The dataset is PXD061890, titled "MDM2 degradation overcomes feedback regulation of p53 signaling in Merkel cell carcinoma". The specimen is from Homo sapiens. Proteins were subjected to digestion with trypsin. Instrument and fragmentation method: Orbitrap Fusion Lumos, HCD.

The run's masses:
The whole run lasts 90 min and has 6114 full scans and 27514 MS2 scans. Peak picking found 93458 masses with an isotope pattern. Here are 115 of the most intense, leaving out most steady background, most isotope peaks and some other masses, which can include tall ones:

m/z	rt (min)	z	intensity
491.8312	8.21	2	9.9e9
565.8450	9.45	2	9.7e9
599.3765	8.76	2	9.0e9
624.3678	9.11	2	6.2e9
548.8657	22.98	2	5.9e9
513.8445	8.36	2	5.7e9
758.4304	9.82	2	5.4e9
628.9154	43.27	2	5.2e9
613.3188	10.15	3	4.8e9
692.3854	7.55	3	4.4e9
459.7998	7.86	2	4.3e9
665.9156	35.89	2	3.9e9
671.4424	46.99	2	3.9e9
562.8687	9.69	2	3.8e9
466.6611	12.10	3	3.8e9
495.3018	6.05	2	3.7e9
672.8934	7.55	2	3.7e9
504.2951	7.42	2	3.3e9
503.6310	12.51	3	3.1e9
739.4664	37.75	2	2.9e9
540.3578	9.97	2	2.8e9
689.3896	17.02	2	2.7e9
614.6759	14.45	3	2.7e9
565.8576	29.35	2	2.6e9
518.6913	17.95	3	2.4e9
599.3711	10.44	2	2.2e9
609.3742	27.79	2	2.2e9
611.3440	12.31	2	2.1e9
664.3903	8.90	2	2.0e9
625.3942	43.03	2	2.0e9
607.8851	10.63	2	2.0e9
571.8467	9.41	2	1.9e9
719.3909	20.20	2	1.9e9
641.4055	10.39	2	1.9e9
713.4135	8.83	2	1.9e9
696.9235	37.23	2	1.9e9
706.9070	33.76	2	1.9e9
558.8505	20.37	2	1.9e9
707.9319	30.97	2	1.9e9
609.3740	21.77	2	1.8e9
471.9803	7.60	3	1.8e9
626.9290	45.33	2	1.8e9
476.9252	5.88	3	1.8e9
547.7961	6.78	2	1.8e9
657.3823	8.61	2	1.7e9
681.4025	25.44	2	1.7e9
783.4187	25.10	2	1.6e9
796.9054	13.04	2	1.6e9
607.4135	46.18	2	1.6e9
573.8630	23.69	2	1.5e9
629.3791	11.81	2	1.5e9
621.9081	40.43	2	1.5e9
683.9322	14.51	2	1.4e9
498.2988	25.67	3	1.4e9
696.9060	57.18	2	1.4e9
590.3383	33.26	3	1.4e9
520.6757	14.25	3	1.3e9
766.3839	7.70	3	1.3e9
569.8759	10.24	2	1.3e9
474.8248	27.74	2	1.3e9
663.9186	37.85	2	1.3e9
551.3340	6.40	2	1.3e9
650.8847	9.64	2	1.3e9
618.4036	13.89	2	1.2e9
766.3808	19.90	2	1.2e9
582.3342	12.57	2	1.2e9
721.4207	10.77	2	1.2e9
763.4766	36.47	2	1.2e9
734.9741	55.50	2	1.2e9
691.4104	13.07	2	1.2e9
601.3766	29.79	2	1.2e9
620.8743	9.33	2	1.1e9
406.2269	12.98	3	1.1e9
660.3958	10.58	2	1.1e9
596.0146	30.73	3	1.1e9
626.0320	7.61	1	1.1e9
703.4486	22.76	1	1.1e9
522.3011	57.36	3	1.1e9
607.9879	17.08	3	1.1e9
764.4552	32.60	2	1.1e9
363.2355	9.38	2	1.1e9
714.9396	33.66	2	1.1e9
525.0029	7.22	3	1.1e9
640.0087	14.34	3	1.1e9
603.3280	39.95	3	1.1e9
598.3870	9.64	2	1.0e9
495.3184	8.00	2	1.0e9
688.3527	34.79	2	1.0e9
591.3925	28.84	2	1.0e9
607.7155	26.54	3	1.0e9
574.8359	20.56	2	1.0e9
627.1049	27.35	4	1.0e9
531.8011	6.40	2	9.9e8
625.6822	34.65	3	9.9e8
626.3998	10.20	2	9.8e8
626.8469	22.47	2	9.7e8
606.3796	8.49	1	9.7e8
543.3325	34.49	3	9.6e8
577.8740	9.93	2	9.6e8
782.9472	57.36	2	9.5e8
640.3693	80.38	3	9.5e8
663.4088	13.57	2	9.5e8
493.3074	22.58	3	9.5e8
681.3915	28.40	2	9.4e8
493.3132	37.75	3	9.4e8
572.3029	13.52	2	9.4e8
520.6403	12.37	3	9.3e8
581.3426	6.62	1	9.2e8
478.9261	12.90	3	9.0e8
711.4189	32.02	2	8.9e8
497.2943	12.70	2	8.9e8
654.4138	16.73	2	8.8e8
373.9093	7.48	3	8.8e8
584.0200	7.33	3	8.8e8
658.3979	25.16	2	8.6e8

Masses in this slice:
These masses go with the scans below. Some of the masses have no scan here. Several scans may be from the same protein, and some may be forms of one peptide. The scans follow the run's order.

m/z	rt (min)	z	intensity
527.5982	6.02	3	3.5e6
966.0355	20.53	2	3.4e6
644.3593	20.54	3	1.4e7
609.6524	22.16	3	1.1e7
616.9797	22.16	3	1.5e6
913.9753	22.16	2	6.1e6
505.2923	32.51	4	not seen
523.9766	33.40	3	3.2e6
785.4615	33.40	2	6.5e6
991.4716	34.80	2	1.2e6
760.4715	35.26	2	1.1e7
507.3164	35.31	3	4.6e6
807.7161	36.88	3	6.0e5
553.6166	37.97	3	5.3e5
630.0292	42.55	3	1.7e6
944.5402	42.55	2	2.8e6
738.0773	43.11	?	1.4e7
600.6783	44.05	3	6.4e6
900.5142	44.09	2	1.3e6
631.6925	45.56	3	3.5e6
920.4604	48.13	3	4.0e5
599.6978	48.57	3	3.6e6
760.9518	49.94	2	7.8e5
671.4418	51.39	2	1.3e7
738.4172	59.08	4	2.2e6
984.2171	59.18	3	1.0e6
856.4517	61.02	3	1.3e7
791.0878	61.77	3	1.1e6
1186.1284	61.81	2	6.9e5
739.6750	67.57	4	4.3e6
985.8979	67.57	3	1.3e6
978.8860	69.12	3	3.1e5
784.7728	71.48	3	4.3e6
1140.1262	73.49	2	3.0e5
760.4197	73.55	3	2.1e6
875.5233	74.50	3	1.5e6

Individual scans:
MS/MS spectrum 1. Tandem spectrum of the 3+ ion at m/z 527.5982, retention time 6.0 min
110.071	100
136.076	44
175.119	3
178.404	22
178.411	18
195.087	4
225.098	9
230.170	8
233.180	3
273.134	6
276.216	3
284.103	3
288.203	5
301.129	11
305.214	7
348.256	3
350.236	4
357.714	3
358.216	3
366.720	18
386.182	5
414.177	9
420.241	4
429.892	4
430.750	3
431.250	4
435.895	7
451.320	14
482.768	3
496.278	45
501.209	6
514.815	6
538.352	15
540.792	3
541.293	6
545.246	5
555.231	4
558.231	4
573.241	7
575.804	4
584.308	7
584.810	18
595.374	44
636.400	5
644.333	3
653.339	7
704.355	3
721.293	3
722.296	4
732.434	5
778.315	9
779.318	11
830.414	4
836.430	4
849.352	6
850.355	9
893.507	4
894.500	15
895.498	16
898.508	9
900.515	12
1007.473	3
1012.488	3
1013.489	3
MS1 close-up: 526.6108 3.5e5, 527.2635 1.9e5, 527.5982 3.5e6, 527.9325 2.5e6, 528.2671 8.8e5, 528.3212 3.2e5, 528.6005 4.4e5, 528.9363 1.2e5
Proposed sequence: (ac)-AYHSGYGAHGSK(tmtpro) (prob. 0.99)
From: Protein YIF1A (YIF1A, O95070)
Fragment matches: imm(H) (110.07); imm(Y) (136.08); int. HG (195.09); int. HS (225.10); int. YH-CO (273.13); int. YH (301.13); intact tag (305.21); y4-H2O^2+ (357.71); y4^2+ (366.72); a3 (386.18); b3 (414.18); y6^2+ (430.75); y1 (451.32); b4 (501.21); y2 (538.35); y8^2+ (540.79); b5 (558.23); y9^2+ (584.31); y3 (595.37); b6 (721.29); y4 (732.43); b7 (778.32); b8 (849.35)

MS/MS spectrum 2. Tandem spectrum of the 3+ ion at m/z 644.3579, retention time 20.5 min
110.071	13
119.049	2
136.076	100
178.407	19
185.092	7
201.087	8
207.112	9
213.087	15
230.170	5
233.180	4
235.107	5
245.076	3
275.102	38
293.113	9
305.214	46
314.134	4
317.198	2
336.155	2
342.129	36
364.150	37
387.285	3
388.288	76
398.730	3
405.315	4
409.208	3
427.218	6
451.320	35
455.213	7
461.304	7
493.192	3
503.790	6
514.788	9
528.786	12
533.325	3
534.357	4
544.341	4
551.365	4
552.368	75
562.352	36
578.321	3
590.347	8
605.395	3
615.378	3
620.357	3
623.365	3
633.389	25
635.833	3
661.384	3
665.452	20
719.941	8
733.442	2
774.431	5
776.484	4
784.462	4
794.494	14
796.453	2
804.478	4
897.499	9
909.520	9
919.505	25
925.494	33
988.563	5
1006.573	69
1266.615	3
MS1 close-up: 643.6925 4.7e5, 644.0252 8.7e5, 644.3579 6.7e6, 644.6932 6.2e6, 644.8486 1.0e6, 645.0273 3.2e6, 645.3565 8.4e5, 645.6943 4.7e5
Proposed sequence: (ac)-SYAEK(tmtpro)PDEITK(tmtpro) (prob. 0.99)
From: Glucose-induced degradation protein 8 homolog (GID8, Q9NWU2)
Fragment matches: imm(Y) (136.08); int. PD-CO (185.09); int. AE (201.09); int. YA-CO (207.11); int. PD (213.09); int. YA (235.11); int. DE (245.08); b2-H2O (275.10); b2 (293.11); intact tag (305.21); a3 (336.16); int. PDE (342.13); b3 (364.15); y1 (451.32); int. PDEI (455.21); b4 (493.19); y6^2+ (503.79); y2-H2O (534.36); int. EK(tmtpro)-H2O (544.34); y2 (552.37); int. EK(tmtpro) (562.35); int. AEK(tmtpro)-H2O (615.38); int. AEK(tmtpro) (633.39); y3 (665.45); y7^2+ (719.94); int. EK(tmtpro)PD (774.43); y4-H2O (776.48); y8^2+ (784.46); y4 (794.49); int. YAEK(tmtpro) (796.45); a5 (897.50); y5 (909.52); b5 (925.49); y6-H2O (988.56); y6 (1006.57); b8 (1266.62)

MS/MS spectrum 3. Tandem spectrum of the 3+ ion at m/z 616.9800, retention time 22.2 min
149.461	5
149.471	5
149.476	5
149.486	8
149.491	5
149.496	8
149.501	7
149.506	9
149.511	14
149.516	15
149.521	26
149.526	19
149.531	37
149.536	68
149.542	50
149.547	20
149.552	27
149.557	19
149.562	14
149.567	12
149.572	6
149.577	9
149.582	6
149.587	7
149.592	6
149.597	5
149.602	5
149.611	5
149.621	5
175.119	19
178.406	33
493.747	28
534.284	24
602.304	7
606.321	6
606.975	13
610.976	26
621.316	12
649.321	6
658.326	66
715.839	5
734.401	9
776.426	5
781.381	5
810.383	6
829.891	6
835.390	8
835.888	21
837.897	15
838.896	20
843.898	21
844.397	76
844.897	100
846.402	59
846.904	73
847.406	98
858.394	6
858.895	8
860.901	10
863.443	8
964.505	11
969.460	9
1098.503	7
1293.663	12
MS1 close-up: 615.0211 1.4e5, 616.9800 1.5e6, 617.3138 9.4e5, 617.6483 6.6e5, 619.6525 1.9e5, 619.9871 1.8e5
Proposed sequence: (tmtpro)-NDSLESTGLGLSSSR plus a sodium ion in place of a proton (+21.982 Da), site not determined (prob. 0.90)
From: Syndetin (VPS50, Q96JG6)
Fragment matches: y1 (175.12); b2 (534.28); y6 (606.32); precursor-H2O^3+ (610.98); b3 (621.32); y13-H2O^2+ (649.32); y13^2+ (658.33); y14^2+ (715.84); b4 (734.40); y8 (776.43); y10 (964.51); y11-NH3 (1098.50)

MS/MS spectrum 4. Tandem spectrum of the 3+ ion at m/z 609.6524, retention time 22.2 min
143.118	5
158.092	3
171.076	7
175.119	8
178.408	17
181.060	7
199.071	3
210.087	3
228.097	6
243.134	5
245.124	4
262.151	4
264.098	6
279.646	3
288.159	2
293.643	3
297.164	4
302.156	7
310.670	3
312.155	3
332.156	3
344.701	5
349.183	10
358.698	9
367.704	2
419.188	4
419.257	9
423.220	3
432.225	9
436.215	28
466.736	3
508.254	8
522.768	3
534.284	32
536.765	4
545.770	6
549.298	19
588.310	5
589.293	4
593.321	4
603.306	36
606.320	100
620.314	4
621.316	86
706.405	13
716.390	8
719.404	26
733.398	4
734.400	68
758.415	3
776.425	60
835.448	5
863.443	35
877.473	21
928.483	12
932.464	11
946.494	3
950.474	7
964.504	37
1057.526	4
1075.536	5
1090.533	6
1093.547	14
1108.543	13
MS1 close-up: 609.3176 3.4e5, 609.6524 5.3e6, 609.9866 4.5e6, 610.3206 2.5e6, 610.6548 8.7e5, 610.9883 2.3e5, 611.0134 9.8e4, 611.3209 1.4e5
Relative to scan 3, this peptide measures about 21.98 Da lighter. Recurring here: that scan's b2, b3, b4, y1, y6, y8 and y10.
Proposed sequence: (tmtpro)-NDSLESTGLGLSSSR (prob. 0.99)
From: Syndetin (VPS50, Q96JG6)
Fragment matches: y1-NH3 (158.09); y1 (175.12); int. LE (243.13); y2-NH3 (245.12); y2 (262.15); y3-NH3 (332.16); y3 (349.18); y4-NH3 (419.19); b1 (419.26); y4 (436.22); b2 (534.28); y5 (549.30); y6-H2O (588.31); y6-NH3 (589.29); a3 (593.32); b3-H2O (603.31); y6 (606.32); b3 (621.32); a4 (706.41); b4-H2O (716.39); y7 (719.40); b4 (734.40); y8-H2O (758.42); y8 (776.43); a5 (835.45); b5 (863.44); y9 (877.47); b6-H2O (932.46); y10-H2O (946.49); b6 (950.47); y10 (964.50); y11-H2O (1075.54); b8-H2O (1090.53); y11 (1093.55); b8 (1108.54)

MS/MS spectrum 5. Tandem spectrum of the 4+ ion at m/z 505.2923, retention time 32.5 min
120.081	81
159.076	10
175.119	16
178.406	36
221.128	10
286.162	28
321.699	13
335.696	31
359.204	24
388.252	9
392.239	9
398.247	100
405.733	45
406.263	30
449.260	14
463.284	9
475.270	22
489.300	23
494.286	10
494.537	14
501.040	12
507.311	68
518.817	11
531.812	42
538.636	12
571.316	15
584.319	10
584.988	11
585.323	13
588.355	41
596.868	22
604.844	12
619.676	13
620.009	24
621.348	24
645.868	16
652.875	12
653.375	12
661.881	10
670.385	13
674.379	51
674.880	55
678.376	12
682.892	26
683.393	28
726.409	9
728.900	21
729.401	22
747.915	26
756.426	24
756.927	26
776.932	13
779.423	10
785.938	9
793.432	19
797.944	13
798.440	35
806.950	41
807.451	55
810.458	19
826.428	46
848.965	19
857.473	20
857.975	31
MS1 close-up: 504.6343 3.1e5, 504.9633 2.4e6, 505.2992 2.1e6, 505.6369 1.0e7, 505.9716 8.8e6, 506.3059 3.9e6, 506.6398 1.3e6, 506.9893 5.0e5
Proposed sequence: (tmtpro)-TTFGDLLRPPTRPSR (prob. 0.99)
From: Capping protein, Arp2/3 and myosin-I linker protein 2 (CARMIL2, Q6F5E8)
Fragment matches: imm(F) (120.08); y1 (175.12); y3 (359.20); y10^3+ (398.25); y7^2+ (405.73); b1 (406.26); y8-NH3^2+ (475.27); b2-H2O (489.30); precursor-NH3^4+ (501.04); b2 (507.31); y9-NH3^2+ (531.81); y10-NH3^2+ (588.36); y10^2+ (596.87); y11-NH3^2+ (645.87); b9^2+ (653.38); y12-NH3^2+ (674.38); y12-NH3^2+ M+1 (674.88); y12^2+ (682.89); y12^2+ M+1 (683.39); y13-NH3^2+ (747.92); y13^2+ (756.43); y13^2+ M+1 (756.93); y7-NH3 (793.43); y14-H2O^2+ (797.94); y14-NH3^2+ (798.44); y14^2+ (806.95); y14^2+ M+1 (807.45); y7 (810.46); b5 (826.43)

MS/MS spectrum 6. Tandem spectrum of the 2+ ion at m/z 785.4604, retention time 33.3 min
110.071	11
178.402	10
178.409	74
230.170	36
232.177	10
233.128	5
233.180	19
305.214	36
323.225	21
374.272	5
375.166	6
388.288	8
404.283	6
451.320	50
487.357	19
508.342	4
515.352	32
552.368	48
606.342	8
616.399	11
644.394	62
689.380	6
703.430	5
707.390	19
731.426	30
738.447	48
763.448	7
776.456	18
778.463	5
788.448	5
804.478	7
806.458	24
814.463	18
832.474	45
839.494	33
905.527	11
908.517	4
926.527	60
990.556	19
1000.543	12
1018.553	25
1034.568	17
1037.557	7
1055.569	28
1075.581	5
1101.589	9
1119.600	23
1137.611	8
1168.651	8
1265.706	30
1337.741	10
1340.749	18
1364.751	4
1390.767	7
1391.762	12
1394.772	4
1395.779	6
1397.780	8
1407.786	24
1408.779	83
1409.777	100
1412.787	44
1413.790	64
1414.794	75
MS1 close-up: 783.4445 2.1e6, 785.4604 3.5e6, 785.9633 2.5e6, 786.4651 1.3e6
Proposed sequence: (tmtpro)-PLESTWTK(tmtpro) (prob. 0.99)
From: U3 small nucleolar RNA-associated protein 25 homolog (UTP25, Q68CQ4)
Fragment matches: intact tag (305.21); a1 (374.27); int. STW (375.17); y1 (451.32); a2 (487.36); b2 (515.35); y2 (552.37); a3 (616.40); b3 (644.39); a4 (703.43); b4 (731.43); y3 (738.45); precursor-H2O^2+ (776.46); a5 (804.48); b5-H2O (814.46); b5 (832.47); y4 (839.49); y5-H2O (908.52); y5 (926.53); a6 (990.56); b6-H2O (1000.54); b6 (1018.55); y6-H2O (1037.56); y6 (1055.57); b7-H2O (1101.59); b7 (1119.60); y7 (1168.65)

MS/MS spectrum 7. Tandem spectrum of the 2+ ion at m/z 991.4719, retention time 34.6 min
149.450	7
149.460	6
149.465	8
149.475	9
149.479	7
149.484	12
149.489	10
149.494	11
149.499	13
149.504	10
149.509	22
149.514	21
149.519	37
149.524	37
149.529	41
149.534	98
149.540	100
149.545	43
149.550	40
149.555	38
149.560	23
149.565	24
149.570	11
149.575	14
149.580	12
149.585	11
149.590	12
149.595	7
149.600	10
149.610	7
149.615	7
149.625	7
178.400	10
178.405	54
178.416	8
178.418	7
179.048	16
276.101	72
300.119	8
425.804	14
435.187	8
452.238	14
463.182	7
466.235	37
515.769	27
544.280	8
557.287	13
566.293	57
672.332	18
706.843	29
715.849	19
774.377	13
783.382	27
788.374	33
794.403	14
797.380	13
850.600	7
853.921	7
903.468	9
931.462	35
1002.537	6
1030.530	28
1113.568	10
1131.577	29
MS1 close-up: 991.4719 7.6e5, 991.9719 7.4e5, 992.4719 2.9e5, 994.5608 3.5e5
Proposed sequence: (tmtpro)-DLC(cam)THVTPDSYIPC(cam) (prob. 0.99)
From: Syndetin (VPS50, Q96JG6)
Fragment matches: y1 (179.05); y2 (276.10); int. PDS (300.12); int. PDSY (463.18); b7-H2O^2+ (557.29); b7^2+ (566.29); b9^2+ (672.33); b10-H2O^2+ (706.84); b10^2+ (715.85); b11-H2O^2+ (788.37); b4 (794.40); b11^2+ (797.38); b12^2+ (853.92); a5 (903.47); b5 (931.46); a6 (1002.54); b6 (1030.53); b7-H2O (1113.57); b7 (1131.58)

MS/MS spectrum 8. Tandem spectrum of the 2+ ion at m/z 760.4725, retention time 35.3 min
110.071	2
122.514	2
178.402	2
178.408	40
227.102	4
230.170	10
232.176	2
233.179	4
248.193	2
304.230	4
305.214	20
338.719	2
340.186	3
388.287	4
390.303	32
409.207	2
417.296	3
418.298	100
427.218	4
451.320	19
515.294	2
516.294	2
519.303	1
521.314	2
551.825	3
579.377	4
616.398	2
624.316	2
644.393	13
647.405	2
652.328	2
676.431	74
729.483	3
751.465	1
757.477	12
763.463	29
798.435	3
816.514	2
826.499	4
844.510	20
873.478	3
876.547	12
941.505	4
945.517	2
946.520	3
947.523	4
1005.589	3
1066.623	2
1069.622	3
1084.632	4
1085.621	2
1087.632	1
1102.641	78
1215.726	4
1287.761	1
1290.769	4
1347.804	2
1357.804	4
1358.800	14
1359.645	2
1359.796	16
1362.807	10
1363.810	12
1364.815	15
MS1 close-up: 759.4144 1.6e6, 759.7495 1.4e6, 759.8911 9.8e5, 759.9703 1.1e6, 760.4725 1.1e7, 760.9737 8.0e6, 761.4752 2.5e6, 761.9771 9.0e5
Proposed sequence: (tmtpro)-LPELSPQK(tmtpro) (prob. 0.99)
From: Thioredoxin domain-containing protein 16 (TXNDC16, Q9P2K2)
Fragment matches: int. PE (227.10); intact tag (305.21); int. PEL (340.19); a1 (390.30); b1 (418.30); int. PELS (427.22); y1 (451.32); y7^2+ (551.83); y2 (579.38); a3 (616.40); b3 (644.39); int. PELSPQ (652.33); y3 (676.43); a4 (729.48); precursor-H2O^2+ (751.47); b4 (757.48); y4 (763.46); a5 (816.51); b5-H2O (826.50); b5 (844.51); y5 (876.55); y6 (1005.59); b7 (1069.62); y7-H2O (1084.63); y7-NH3 (1085.62); y7 (1102.64)

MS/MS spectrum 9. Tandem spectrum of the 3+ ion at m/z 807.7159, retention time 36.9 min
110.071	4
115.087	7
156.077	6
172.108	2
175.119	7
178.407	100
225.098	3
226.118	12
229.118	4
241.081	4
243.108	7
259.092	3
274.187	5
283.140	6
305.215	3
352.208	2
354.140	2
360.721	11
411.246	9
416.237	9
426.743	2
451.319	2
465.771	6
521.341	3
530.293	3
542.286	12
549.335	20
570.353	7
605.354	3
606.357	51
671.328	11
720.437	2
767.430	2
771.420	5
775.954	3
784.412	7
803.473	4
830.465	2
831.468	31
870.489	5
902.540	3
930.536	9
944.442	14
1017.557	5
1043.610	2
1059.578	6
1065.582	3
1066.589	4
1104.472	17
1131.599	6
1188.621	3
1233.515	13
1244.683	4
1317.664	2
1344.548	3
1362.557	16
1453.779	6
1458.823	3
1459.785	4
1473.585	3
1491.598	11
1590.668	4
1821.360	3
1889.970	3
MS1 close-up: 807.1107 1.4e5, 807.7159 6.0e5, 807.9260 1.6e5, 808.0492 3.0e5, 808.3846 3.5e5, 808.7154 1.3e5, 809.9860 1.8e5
Proposed sequence: (tmtpro)-PFGPQVEEEC(cam)C(cam)LEMHVR (prob. 0.99)
From: Protein-arginine deiminase type-2 (PADI2, Q9Y2J8)
Fragment matches: imm(H) (110.07); y1 (175.12); int. PQ (226.12); int. VE (229.12); int. EE-H2O (241.08); int. EE (259.09); y2 (274.19); int. GPQ (283.14); intact tag (305.22); y3 (411.25); a2 (521.34); y4 (542.29); b2 (549.34); b3 (606.36); y5 (671.33); y6 (784.41); a5 (803.47); b5 (831.47); a6 (902.54); b6 (930.54); y7 (944.44); b7 (1059.58); y8 (1104.47); b8 (1188.62); y9 (1233.52); b9 (1317.66); y10-H2O (1344.55); y10 (1362.56); y11-H2O (1473.59); y11 (1491.60); y12 (1590.67)

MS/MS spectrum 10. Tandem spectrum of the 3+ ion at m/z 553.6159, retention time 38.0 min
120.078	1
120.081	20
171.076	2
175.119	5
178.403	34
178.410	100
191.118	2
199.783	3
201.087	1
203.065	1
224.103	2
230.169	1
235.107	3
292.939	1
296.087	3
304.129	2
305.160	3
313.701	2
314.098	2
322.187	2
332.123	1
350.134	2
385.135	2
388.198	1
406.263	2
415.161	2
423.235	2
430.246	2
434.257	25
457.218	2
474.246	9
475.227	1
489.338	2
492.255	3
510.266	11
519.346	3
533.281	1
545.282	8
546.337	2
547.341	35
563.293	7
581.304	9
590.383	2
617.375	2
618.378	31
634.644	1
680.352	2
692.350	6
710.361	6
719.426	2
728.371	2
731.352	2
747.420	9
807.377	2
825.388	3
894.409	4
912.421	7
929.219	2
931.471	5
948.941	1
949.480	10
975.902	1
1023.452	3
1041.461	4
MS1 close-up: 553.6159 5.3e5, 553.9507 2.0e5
Proposed sequence: (tmtpro)-ELAESDFAS(-h2o)TFR (prob. 0.50); or (tmtpro)-ELAESDFAST(-h2o)FR (prob. 0.40)
Positional isomers that this scan does not fully resolve.
From: COP9 signalosome complex subunit 7a (COPS7A, Q9UBW8)
Fragment matches for the first candidate: imm(F) (120.08); int. S(-h2o)T (171.08); y1 (175.12); int. AE (201.09); int. SD (203.07); y2-NH3 (305.16); y2 (322.19); int. SDF-H2O (332.12); int. SDF (350.13); a1 (406.26); y3 (423.24); b1 (434.26); y4-H2O (474.25); y4-NH3 (475.23); y4 (492.26); a2 (519.35); y5-H2O (545.28); b2 (547.34); y5 (563.29); a3 (590.38); b3 (618.38); y6-H2O (692.35); y6 (710.36); a4 (719.43); b4 (747.42); y7-H2O (807.38); y7 (825.39); y8-H2O (894.41); y8 (912.42); b6-H2O (931.47); b6 (949.48); y9-H2O (1023.45); y9 (1041.46)

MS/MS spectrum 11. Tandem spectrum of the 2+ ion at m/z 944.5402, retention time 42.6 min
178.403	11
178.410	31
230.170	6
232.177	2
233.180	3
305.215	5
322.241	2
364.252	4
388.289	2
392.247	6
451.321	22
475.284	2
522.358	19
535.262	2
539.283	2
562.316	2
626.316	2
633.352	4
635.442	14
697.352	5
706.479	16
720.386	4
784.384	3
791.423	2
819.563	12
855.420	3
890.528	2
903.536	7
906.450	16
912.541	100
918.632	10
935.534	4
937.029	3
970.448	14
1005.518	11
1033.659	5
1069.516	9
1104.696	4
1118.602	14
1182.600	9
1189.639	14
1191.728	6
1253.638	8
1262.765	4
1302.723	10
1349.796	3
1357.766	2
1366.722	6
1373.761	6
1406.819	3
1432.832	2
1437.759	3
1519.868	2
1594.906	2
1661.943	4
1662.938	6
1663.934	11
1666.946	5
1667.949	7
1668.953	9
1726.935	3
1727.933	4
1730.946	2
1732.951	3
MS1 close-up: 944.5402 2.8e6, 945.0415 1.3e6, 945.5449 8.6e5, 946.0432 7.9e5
Proposed sequence: (tmtpro)-SM(ox)SASADVLALAK(tmtpro) (prob. 0.99)
From: Cytochrome b-c1 complex subunit Rieske, mitochondrial (UQCRFS1, P47985) (or a close relative)
Fragment matches: intact tag (305.22); a1 (364.25); b1 (392.25); y1 (451.32); b2-CH4SO (475.28); y2 (522.36); b2 (539.28); b3-CH4SO (562.32); b3 (626.32); b4-CH4SO (633.35); y3 (635.44); b4 (697.35); y4 (706.48); b5-CH4SO (720.39); b5 (784.38); b6-CH4SO (791.42); y5 (819.56); b6 (855.42); b7-CH4SO (906.45); precursor-CH4SO^2+ (912.54); y6 (918.63); precursor-H2O^2+ (935.53); b7 (970.45); b8-CH4SO (1005.52); y7 (1033.66); b8 (1069.52); y8 (1104.70); b9-CH4SO (1118.60); b9 (1182.60); b10-CH4SO (1189.64); y9 (1191.73); b10 (1253.64); y10 (1262.77); b11-CH4SO (1302.72); y11 (1349.80); b11 (1366.72); b12-CH4SO (1373.76); y12-CH4SO (1432.83); b12 (1437.76)

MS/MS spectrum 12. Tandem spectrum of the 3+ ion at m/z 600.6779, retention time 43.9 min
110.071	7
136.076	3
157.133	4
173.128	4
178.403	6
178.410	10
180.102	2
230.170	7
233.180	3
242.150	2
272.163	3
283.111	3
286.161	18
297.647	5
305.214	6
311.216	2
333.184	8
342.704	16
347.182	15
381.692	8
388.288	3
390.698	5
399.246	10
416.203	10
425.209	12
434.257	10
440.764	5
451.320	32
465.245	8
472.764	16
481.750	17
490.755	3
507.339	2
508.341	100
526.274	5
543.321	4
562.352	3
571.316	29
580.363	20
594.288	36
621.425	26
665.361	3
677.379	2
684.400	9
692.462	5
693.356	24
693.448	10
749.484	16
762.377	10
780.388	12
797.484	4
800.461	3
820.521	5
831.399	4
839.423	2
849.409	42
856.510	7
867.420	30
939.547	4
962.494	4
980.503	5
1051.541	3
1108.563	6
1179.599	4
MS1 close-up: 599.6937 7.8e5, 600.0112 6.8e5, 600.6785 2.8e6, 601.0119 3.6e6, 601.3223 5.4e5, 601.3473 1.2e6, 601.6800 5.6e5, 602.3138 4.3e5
Proposed sequence: (tmtpro)-C(cam)EVSSLAGALGK(tmtpro) (prob. 0.99)
From: Nucleolar protein 11 (NOL11, Q9H8H0)
Fragment matches: int. LAG (242.15); intact tag (305.21); y3^2+ (311.22); y1 (451.32); b1 (465.25); y2 (508.34); b2 (594.29); y3 (621.43); a3 (665.36); y4 (692.46); b3 (693.36); y5 (749.48); b4-H2O (762.38); b4 (780.39); y6 (820.52); a5 (839.42); b5-H2O (849.41); b5 (867.42); b6-H2O (962.49); b6 (980.50); b7 (1051.54); b8 (1108.56); b9 (1179.60)

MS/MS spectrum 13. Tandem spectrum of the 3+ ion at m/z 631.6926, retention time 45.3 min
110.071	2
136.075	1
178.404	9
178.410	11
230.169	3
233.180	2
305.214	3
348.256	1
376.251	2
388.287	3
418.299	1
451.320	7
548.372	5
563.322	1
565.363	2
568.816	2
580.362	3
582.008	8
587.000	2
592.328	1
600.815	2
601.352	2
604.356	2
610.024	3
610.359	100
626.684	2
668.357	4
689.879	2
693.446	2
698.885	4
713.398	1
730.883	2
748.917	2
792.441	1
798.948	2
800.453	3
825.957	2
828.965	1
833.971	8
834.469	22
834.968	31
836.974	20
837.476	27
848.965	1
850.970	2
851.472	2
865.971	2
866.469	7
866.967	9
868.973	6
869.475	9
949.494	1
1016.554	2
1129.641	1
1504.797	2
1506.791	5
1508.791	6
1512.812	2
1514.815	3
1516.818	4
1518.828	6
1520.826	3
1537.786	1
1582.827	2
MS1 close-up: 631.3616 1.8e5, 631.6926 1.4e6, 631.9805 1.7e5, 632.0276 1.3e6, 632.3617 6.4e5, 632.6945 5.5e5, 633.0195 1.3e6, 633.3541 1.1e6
Proposed sequence: unknown

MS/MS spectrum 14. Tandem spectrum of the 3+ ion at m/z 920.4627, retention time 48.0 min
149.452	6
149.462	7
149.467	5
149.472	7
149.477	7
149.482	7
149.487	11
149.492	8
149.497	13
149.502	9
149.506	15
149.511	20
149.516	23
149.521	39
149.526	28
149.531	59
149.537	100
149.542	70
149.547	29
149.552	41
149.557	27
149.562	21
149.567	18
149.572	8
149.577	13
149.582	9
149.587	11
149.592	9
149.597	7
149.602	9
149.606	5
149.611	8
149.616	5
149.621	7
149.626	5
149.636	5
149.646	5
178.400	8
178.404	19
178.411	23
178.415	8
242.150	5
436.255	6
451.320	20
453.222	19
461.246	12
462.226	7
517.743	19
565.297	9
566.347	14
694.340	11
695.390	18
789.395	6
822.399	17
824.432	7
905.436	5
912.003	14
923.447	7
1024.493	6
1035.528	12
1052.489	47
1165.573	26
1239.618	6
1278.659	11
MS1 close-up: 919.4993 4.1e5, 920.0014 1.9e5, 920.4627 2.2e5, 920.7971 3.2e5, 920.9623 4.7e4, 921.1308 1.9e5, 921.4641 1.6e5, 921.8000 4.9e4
Proposed sequence: (tmtpro)-MEEQTEILQNGFNPEEDK(tmtpro) (prob. 0.99)
From: Nucleolar protein 11 (NOL11, Q9H8H0)
Fragment matches: b1 (436.26); y1 (451.32); y5^2+ (461.25); b2 (565.30); y2 (566.35); b3 (694.34); y3 (695.39); y11-NH3^2+ (789.40); b4 (822.40); y4 (824.43); b5-H2O (905.44); b5 (923.45); a6 (1024.49); y6 (1035.53); b6 (1052.49); b7 (1165.57); y8 (1239.62); b8 (1278.66)

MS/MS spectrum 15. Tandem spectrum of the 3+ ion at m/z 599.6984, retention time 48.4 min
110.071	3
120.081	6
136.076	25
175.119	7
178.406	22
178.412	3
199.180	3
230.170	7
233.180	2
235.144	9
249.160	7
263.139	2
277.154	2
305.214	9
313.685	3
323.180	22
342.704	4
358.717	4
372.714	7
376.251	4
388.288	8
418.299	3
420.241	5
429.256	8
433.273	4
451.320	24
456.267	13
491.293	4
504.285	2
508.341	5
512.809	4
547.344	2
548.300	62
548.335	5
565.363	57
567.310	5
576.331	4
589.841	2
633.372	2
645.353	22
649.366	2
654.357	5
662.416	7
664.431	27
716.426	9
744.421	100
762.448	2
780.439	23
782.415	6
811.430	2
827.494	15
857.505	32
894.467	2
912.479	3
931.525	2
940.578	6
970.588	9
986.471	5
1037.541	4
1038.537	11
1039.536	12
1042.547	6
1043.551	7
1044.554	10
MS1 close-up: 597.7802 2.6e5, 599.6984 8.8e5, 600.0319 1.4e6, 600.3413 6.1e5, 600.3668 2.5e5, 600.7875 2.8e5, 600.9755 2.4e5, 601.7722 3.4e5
Proposed sequence: (tmtpro)-AGDPVILYVNK(tmtpro) (prob. 0.99)
From: Transmembrane 9 superfamily member 1 (TM9SF1, O15321)
Fragment matches: imm(Y) (136.08); int. YV-CO (235.14); int. LY-CO (249.16); int. YV (263.14); int. LY (277.15); intact tag (305.21); b1 (376.25); b2 (433.27); y1 (451.32); b3 (548.30); y2-NH3 (548.34); y2 (565.36); b4 (645.35); y3 (664.43); a5 (716.43); b5 (744.42); y4 (827.49); b6 (857.51); y5 (940.58); b7 (970.59)
Another precursor seems to contribute: (tmtpro)-DFPFTIR/2 at m/z 600.34, with y1 (175.12); b2 (567.31); y5 (633.37); y6 (780.44); b4 (811.43); b5 (912.48)

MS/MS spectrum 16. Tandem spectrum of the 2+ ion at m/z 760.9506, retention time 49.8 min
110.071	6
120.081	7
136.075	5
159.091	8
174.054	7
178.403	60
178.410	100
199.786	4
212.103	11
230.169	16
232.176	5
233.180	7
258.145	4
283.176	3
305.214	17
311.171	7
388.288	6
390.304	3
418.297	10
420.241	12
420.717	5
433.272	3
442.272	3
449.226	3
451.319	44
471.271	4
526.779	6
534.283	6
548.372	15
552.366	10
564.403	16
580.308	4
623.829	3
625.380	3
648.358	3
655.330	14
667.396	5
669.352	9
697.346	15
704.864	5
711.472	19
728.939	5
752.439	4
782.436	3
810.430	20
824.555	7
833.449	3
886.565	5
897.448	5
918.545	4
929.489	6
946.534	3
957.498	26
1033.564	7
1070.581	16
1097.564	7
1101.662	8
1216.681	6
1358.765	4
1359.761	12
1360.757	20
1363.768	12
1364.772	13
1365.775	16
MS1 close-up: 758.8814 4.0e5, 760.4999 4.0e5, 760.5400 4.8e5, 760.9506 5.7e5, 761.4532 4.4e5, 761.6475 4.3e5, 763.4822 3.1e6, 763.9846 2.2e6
Proposed sequence: (tmtpro)-DNYLFLK(tmtpro) (prob. 0.99)
From: Protein-arginine deiminase type-2 (PADI2, Q9Y2J8)
Fragment matches: imm(F) (120.08); imm(Y) (136.08); intact tag (305.21); b1 (420.24); y1 (451.32); b2 (534.28); y2 (564.40); a3 (669.35); b3 (697.35); y3 (711.47); precursor-NH3^2+ (752.44); a4 (782.44); b4 (810.43); y4 (824.56); b5 (957.50); b6 (1070.58); y6 (1101.66)

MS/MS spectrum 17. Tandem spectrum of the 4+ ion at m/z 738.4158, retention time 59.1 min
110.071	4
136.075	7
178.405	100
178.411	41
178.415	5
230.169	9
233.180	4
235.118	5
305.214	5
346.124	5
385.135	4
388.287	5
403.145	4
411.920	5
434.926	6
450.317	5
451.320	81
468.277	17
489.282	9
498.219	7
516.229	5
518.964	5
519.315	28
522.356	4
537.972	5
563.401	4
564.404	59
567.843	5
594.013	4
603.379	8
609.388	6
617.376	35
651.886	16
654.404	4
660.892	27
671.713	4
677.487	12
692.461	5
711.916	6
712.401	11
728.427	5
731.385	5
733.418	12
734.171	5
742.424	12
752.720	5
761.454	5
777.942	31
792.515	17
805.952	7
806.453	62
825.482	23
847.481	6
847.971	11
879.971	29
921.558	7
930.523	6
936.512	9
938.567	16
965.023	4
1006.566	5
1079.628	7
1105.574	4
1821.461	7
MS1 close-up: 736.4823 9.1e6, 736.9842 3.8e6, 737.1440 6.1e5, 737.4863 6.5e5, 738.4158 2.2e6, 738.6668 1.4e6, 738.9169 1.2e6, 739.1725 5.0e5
Proposed sequence: (tmtpro)-K(tmtpro)GENPVSYAGM(ox)LGTEDLLK(tmtpro) (prob. 0.99)
From: Thioredoxin domain-containing protein 16 (TXNDC16, Q9P2K2)
Fragment matches: imm(Y) (136.08); intact tag (305.21); int. TED (346.12); int. GTED (403.15); y1 (451.32); b4^2+ (519.32); y2 (564.40); b5^2+ (567.84); b6^2+ (617.38); b7-H2O^2+ (651.89); b7^2+ (660.89); y3 (677.49); b8-H2O^2+ (733.42); b8^2+ (742.42); b9^2+ (777.94); y4 (792.52); b10^2+ (806.45); b11^2+ (879.97); y5 (921.56); b12^2+ (936.51); b13^2+ (965.02); y7 (1079.63)

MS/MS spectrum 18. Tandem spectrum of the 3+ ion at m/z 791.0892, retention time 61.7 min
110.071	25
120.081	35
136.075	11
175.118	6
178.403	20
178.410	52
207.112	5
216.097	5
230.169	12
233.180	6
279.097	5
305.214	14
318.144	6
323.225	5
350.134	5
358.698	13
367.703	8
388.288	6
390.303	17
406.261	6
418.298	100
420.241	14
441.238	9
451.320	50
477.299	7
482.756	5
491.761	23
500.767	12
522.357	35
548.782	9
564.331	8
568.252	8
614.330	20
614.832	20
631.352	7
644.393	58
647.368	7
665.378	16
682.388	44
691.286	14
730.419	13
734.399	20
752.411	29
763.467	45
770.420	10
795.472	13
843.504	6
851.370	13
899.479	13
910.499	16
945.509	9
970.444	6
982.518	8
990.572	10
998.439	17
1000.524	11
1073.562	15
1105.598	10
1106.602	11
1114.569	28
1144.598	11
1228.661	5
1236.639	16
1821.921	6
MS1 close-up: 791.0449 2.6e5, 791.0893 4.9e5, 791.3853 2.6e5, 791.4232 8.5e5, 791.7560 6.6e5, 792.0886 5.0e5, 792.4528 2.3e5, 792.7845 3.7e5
Proposed sequence: (tmtpro)-TASTSFTNIAYDLC(cam)AK(tmtpro) (prob. 0.99)
From: Heparan sulfate 2-O-sulfotransferase 1 (HS2ST1, Q7LGA3)
Fragment matches: imm(F) (120.08); imm(Y) (136.08); intact tag (305.21); int. AYD (350.13); b1 (406.26); y1 (451.32); b2 (477.30); y2 (522.36); b3 (564.33); b4-H2O (647.37); b4 (665.38); y3 (682.39); b5-H2O (734.40); b5 (752.41); y4 (795.47); b6 (899.48); y5 (910.50); b7-H2O (982.52); b7 (1000.52); y6 (1073.56); b8 (1114.57); y7 (1144.60)

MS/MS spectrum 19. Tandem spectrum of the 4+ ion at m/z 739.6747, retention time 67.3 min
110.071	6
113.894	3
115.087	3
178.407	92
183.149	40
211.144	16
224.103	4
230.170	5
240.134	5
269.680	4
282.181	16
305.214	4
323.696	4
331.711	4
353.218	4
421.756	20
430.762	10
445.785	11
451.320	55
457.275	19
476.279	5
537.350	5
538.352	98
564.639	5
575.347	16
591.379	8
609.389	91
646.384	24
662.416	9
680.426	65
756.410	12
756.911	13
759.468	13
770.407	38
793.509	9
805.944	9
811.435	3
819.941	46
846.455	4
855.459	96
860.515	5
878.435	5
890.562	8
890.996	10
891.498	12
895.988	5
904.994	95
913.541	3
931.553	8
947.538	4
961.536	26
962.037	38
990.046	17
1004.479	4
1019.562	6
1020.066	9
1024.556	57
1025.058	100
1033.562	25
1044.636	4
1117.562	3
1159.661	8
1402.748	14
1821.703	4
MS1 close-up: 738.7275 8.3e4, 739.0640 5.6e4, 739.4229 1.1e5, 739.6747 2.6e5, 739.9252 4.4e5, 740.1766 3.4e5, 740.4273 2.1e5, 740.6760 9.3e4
Proposed sequence: (tmtpro)-NGVALTALDQDHVAVLGSPLAASK(tmtpro) (prob. 0.99)
From: Nucleolar protein 11 (NOL11, Q9H8H0)
Fragment matches: imm(H) (110.07); int. PL-CO (183.15); int. PL (211.14); y2^2+ (269.68); int. PLA (282.18); intact tag (305.21); y4-H2O^2+ (331.71); int. PLAA (353.22); y6^2+ (445.79); y1 (451.32); b2 (476.28); y2 (538.35); b3 (575.35); y3-H2O (591.38); y3 (609.39); b4 (646.38); y4-H2O (662.42); y4 (680.43); b5 (759.47); b12^2+ (770.41); y5 (793.51); b13-NH3^2+ (811.44); b13^2+ (819.94); b14-H2O^2+ (846.46); b14^2+ (855.46); b6 (860.52); y6 (890.56); b15-H2O^2+ (895.99); b15^2+ (904.99); b7-H2O (913.54); b7 (931.55); b16^2+ (961.54); b16^2+ M+1 (962.04); b17^2+ (990.05); b18-H2O^2+ (1024.56); b18-NH3^2+ (1025.06); b18^2+ (1033.56); b8 (1044.64); b9 (1159.66); b11 (1402.75)

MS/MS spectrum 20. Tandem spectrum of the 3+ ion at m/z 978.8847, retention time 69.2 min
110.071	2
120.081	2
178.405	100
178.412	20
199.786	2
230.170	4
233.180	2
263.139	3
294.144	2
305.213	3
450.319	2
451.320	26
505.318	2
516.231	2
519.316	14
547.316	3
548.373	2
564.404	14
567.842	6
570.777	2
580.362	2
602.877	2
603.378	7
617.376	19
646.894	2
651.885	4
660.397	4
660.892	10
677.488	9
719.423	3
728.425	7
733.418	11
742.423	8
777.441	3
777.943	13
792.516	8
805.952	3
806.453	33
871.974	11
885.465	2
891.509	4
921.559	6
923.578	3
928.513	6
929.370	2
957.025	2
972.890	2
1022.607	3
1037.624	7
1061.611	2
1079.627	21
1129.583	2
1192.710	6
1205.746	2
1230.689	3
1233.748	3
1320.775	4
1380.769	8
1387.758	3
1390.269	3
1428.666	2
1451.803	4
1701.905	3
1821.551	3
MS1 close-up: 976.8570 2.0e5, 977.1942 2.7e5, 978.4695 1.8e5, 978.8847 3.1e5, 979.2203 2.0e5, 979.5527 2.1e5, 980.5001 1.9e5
Relative to scan 17, the neutral mass is about 16.00 Da lighter. The peaks in common include scan 17's b9^2+, b10^2+, y1, y2, y3, y4, y5 and y7. Moved by the same mass, divided by the ion's charge: scan 17's b11^2+ to 871.97, b12^2+ to 928.51, b13^2+ to 957.03.
Proposed sequence: (tmtpro)-K(tmtpro)GENPVSYAGMLGTEDLLK(tmtpro) (prob. 0.99)
From: Thioredoxin domain-containing protein 16 (TXNDC16, Q9P2K2)
Fragment matches: intact tag (305.21); y1 (451.32); b4^2+ (519.32); y2 (564.40); b5^2+ (567.84); b6^2+ (617.38); b7-H2O^2+ (651.89); b7^2+ (660.89); y3 (677.49); b8-H2O^2+ (733.42); b8^2+ (742.42); b9^2+ (777.94); y4 (792.52); b10^2+ (806.45); b11^2+ (871.97); y5 (921.56); b3 (923.58); b12^2+ (928.51); b13^2+ (957.03); precursor-H2O^3+ (972.89); y6 (1022.61); b4 (1037.62); y7-H2O (1061.61); y7 (1079.63); b16^2+ (1129.58); y8 (1192.71); a6 (1205.75); b6 (1233.75); b7 (1320.78); y10 (1380.77); y11 (1451.80); y13 (1701.91)

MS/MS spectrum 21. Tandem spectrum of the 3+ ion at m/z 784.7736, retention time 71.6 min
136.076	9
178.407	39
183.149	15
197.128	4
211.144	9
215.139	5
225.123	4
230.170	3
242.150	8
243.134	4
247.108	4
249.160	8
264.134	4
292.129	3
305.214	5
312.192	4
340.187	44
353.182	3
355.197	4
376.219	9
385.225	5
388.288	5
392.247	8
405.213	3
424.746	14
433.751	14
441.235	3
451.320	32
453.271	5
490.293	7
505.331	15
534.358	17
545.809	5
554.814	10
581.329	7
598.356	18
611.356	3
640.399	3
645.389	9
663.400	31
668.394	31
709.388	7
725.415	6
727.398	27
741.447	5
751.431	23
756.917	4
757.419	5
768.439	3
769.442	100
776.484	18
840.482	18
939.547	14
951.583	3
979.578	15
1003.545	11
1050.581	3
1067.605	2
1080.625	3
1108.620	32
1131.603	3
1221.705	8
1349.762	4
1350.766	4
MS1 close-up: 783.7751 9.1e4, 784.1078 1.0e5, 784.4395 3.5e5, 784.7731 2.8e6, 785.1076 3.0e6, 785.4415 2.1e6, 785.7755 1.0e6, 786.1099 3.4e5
Proposed sequence: (tmtpro)-SIYTPLELQYIEM(ox)K(tmtpro) (prob. 0.99)
From: DNA mismatch repair protein Msh3 (MSH3, P20585)
Fragment matches: imm(Y) (136.08); int. PL-CO (183.15); int. PL (211.14); int. LE-CO (215.14); int. LE-H2O (225.12); int. LQ (242.15); int. LE (243.13); int. QY-CO (264.13); int. QY (292.13); intact tag (305.21); int. TPL (312.19); int. PLE (340.19); y3-H2O^2+ (355.20); b1 (392.25); int. LQY (405.21); int. TPLE (441.24); y1 (451.32); int. PLEL (453.27); b2 (505.33); y2-CH4SO (534.36); y2-NH3 (581.33); y2 (598.36); a3 (640.40); y3-CH4SO (663.40); b3 (668.39); y3-H2O (709.39); y3 (727.40); a4 (741.45); b4-H2O (751.43); b4 (769.44); y4-CH4SO (776.48); y4 (840.48); y5-CH4SO (939.55); a6 (951.58); b6 (979.58); y5 (1003.55); y6-CH4SO (1067.61); a7 (1080.63); b7 (1108.62); y6 (1131.60); b8 (1221.71); b9 (1349.76); b9 M+1 (1350.77)

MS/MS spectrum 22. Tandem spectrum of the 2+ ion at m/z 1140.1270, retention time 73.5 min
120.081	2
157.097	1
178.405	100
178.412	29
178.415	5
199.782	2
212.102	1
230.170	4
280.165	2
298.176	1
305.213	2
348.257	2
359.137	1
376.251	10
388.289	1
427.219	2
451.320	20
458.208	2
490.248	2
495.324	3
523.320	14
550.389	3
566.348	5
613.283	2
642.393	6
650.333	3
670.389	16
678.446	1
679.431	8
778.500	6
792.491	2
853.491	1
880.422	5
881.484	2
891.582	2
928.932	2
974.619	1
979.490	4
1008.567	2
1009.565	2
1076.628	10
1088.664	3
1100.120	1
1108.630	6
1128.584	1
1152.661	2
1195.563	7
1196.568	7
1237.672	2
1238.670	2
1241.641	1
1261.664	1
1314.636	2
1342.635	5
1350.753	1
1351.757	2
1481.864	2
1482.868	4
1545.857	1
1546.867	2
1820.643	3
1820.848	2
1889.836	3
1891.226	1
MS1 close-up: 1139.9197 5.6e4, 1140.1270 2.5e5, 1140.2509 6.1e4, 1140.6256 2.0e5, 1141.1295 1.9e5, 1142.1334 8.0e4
Proposed sequence: (tmtpro)-AFFPNM(ox)VNM(ox)IVLDK(tmtpro) (prob. 0.99)
From: Protein-arginine deiminase type-2 (PADI2, Q9Y2J8)
Fragment matches: imm(F) (120.08); intact tag (305.21); a1 (348.26); int. PNM(ox) (359.14); b1 (376.25); y1 (451.32); int. PNM(ox)V (458.21); a2 (495.32); b2 (523.32); y2 (566.35); a3 (642.39); b3 (670.39); y3 (679.43); y4 (778.50); a5 (853.49); b5 (881.48); y5 (891.58); y6-CH4SO (974.62); y7-CH4SO (1088.66); y7 (1152.66); b8 (1241.64); y11-CH4SO (1545.86); y11-CH4SO M+1 (1546.87)
Another precursor seems to contribute: (tmtpro)-TEDTEVTDFPSLEEGILTQSENQVK(tmtpro)/3 at m/z 1139.92, with y2 (550.39); b3 (650.33); y3 (678.45); y4 (792.49); b5 (880.42); b6 (979.49); y6 (1008.57); b8 (1195.56); y8 (1237.67); b9 (1342.64); y9 (1350.75)

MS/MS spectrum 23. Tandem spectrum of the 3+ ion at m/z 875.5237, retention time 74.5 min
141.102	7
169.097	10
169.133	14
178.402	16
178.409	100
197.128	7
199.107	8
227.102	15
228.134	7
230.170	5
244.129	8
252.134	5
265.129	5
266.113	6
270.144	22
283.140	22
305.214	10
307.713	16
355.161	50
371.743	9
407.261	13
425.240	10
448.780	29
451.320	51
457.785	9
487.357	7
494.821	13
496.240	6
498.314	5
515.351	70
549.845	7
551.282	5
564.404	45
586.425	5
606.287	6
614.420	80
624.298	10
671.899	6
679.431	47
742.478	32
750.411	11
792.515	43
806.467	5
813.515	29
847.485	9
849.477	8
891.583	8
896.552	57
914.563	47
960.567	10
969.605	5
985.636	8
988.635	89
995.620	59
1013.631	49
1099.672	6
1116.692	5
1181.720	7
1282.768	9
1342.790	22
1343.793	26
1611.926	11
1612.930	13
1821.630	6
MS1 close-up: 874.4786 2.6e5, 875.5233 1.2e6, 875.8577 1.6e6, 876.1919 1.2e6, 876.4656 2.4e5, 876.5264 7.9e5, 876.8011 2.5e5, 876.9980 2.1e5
Proposed sequence: (tmtpro)-PLVQATVPATPEQPVLDLK(tmtpro) (prob. 0.99)
From: Cytochrome b-c1 complex subunit Rieske, mitochondrial (UQCRFS1, P47985) (or a close relative)
Fragment matches: int. PA-CO (141.10); int. PA (169.10); int. VP-CO (169.13); int. VP (197.13); int. TP (199.11); int. PE (227.10); int. VQ (228.13); int. PAT-H2O (252.13); int. PAT (270.14); intact tag (305.21); int. PEQ (355.16); int. PVLD (425.24); y1 (451.32); a2 (487.36); y6^2+ (494.82); int. PATPE (496.24); b2 (515.35); y7-H2O^2+ (549.85); int. PEQPV (551.28); y2 (564.40); a3 (586.43); b3 (614.42); int. PATPEQ (624.30); y9^2+ (671.90); y3 (679.43); b4 (742.48); y4 (792.52); y12^2+ (806.47); b5 (813.52); y13-NH3^2+ (847.49); y5 (891.58); b6-H2O (896.55); b6 (914.56); a7 (985.64); y6 (988.64); b7-H2O (995.62); b7 (1013.63); y7-NH3 (1099.67); y7 (1116.69); b9 (1181.72); b10 (1282.77); y9 (1342.79); y9 M+1 (1343.79); y12 (1611.93); y12 M+1 (1612.93)

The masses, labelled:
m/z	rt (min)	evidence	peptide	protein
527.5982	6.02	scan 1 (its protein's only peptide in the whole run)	(ac)-AYHSGYGAHGSK(tmtpro)	YIF1A (rests on one peptide)
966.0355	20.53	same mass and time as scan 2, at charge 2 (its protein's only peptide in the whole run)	(ac)-SYAEK(tmtpro)PDEITK(tmtpro)	GID8 (rests on one peptide)
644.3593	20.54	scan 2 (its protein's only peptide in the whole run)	(ac)-SYAEK(tmtpro)PDEITK(tmtpro)	GID8 (rests on one peptide)
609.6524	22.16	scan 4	(tmtpro)-NDSLESTGLGLSSSR	VPS50
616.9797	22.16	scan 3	(tmtpro)-NDSLESTGLGLSSSR with a sodium ion in place of a proton (+21.982 Da); the site is not settled	VPS50
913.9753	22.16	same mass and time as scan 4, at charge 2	(tmtpro)-NDSLESTGLGLSSSR	VPS50
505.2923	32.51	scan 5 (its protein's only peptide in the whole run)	(tmtpro)-TTFGDLLRPPTRPSR	CARMIL2 (rests on one peptide)
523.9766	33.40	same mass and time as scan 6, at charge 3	(tmtpro)-PLESTWTK(tmtpro)	UTP25
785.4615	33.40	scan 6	(tmtpro)-PLESTWTK(tmtpro)	UTP25
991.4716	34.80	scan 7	(tmtpro)-DLC(cam)THVTPDSYIPC(cam)	VPS50
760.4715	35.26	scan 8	(tmtpro)-LPELSPQK(tmtpro)	TXNDC16
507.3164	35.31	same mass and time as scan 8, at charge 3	(tmtpro)-LPELSPQK(tmtpro)	TXNDC16
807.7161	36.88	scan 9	(tmtpro)-PFGPQVEEEC(cam)C(cam)LEMHVR	PADI2
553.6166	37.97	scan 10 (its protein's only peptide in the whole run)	(tmtpro)-ELAESDFAS(-h2o)TFR (site uncertain)	COPS7A (rests on one peptide)
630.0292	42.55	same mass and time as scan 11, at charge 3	(tmtpro)-SM(ox)SASADVLALAK(tmtpro)	UQCRFS1 (or a close relative)
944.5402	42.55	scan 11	(tmtpro)-SM(ox)SASADVLALAK(tmtpro)	UQCRFS1 (or a close relative)
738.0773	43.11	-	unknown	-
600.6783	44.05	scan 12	(tmtpro)-C(cam)EVSSLAGALGK(tmtpro)	NOL11
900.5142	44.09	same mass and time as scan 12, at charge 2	(tmtpro)-C(cam)EVSSLAGALGK(tmtpro)	NOL11
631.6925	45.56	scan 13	unknown	-
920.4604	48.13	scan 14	(tmtpro)-MEEQTEILQNGFNPEEDK(tmtpro)	NOL11
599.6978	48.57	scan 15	(tmtpro)-AGDPVILYVNK(tmtpro)	TM9SF1
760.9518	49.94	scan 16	(tmtpro)-DNYLFLK(tmtpro)	PADI2
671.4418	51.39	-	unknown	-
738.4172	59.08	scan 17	(tmtpro)-K(tmtpro)GENPVSYAGM(ox)LGTEDLLK(tmtpro)	TXNDC16
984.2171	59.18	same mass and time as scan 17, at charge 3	(tmtpro)-K(tmtpro)GENPVSYAGM(ox)LGTEDLLK(tmtpro)	TXNDC16
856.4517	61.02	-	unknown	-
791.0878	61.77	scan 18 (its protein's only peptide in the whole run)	(tmtpro)-TASTSFTNIAYDLC(cam)AK(tmtpro)	HS2ST1 (rests on one peptide)
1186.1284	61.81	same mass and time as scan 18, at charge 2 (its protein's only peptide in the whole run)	(tmtpro)-TASTSFTNIAYDLC(cam)AK(tmtpro)	HS2ST1 (rests on one peptide)
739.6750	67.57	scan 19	(tmtpro)-NGVALTALDQDHVAVLGSPLAASK(tmtpro)	NOL11
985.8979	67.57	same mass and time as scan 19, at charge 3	(tmtpro)-NGVALTALDQDHVAVLGSPLAASK(tmtpro)	NOL11
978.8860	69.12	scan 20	(tmtpro)-K(tmtpro)GENPVSYAGMLGTEDLLK(tmtpro)	TXNDC16
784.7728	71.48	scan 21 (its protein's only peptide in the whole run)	(tmtpro)-SIYTPLELQYIEM(ox)K(tmtpro)	MSH3 (rests on one peptide)
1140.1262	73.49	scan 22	(tmtpro)-AFFPNM(ox)VNM(ox)IVLDK(tmtpro)	PADI2
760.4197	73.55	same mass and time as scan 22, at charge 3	(tmtpro)-AFFPNM(ox)VNM(ox)IVLDK(tmtpro)	PADI2
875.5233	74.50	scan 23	(tmtpro)-PLVQATVPATPEQPVLDLK(tmtpro)	UQCRFS1 (or a close relative)

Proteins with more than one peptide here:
- Scans 3, 4 and 7: 2 peptides of Syndetin (VPS50, Q96JG6). These scans cover residues 311-324 and 657-671 of its 964 residues.
- Scans 8, 17 and 20: 2 peptides of Thioredoxin domain-containing protein 16 (TXNDC16, Q9P2K2). These scans cover residues 28-35 and 472-490 of its 825 residues.
- Scans 9, 16 and 22: 3 peptides of Protein-arginine deiminase type-2 (PADI2, Q9Y2J8). These scans cover residues 316-322, 583-596 and 603-619 of its 665 residues.
- Scans 11 and 23: 2 peptides of Cytochrome b-c1 complex subunit Rieske, mitochondrial (UQCRFS1, P47985). These scans cover residues 28-46 and 139-151 of its 274 residues. Each could also come from a close relative.
- Scans 12, 14 and 19: 3 peptides of Nucleolar protein 11 (NOL11, Q9H8H0). These scans cover residues 261-284, 333-344 and 539-556 of its 719 residues.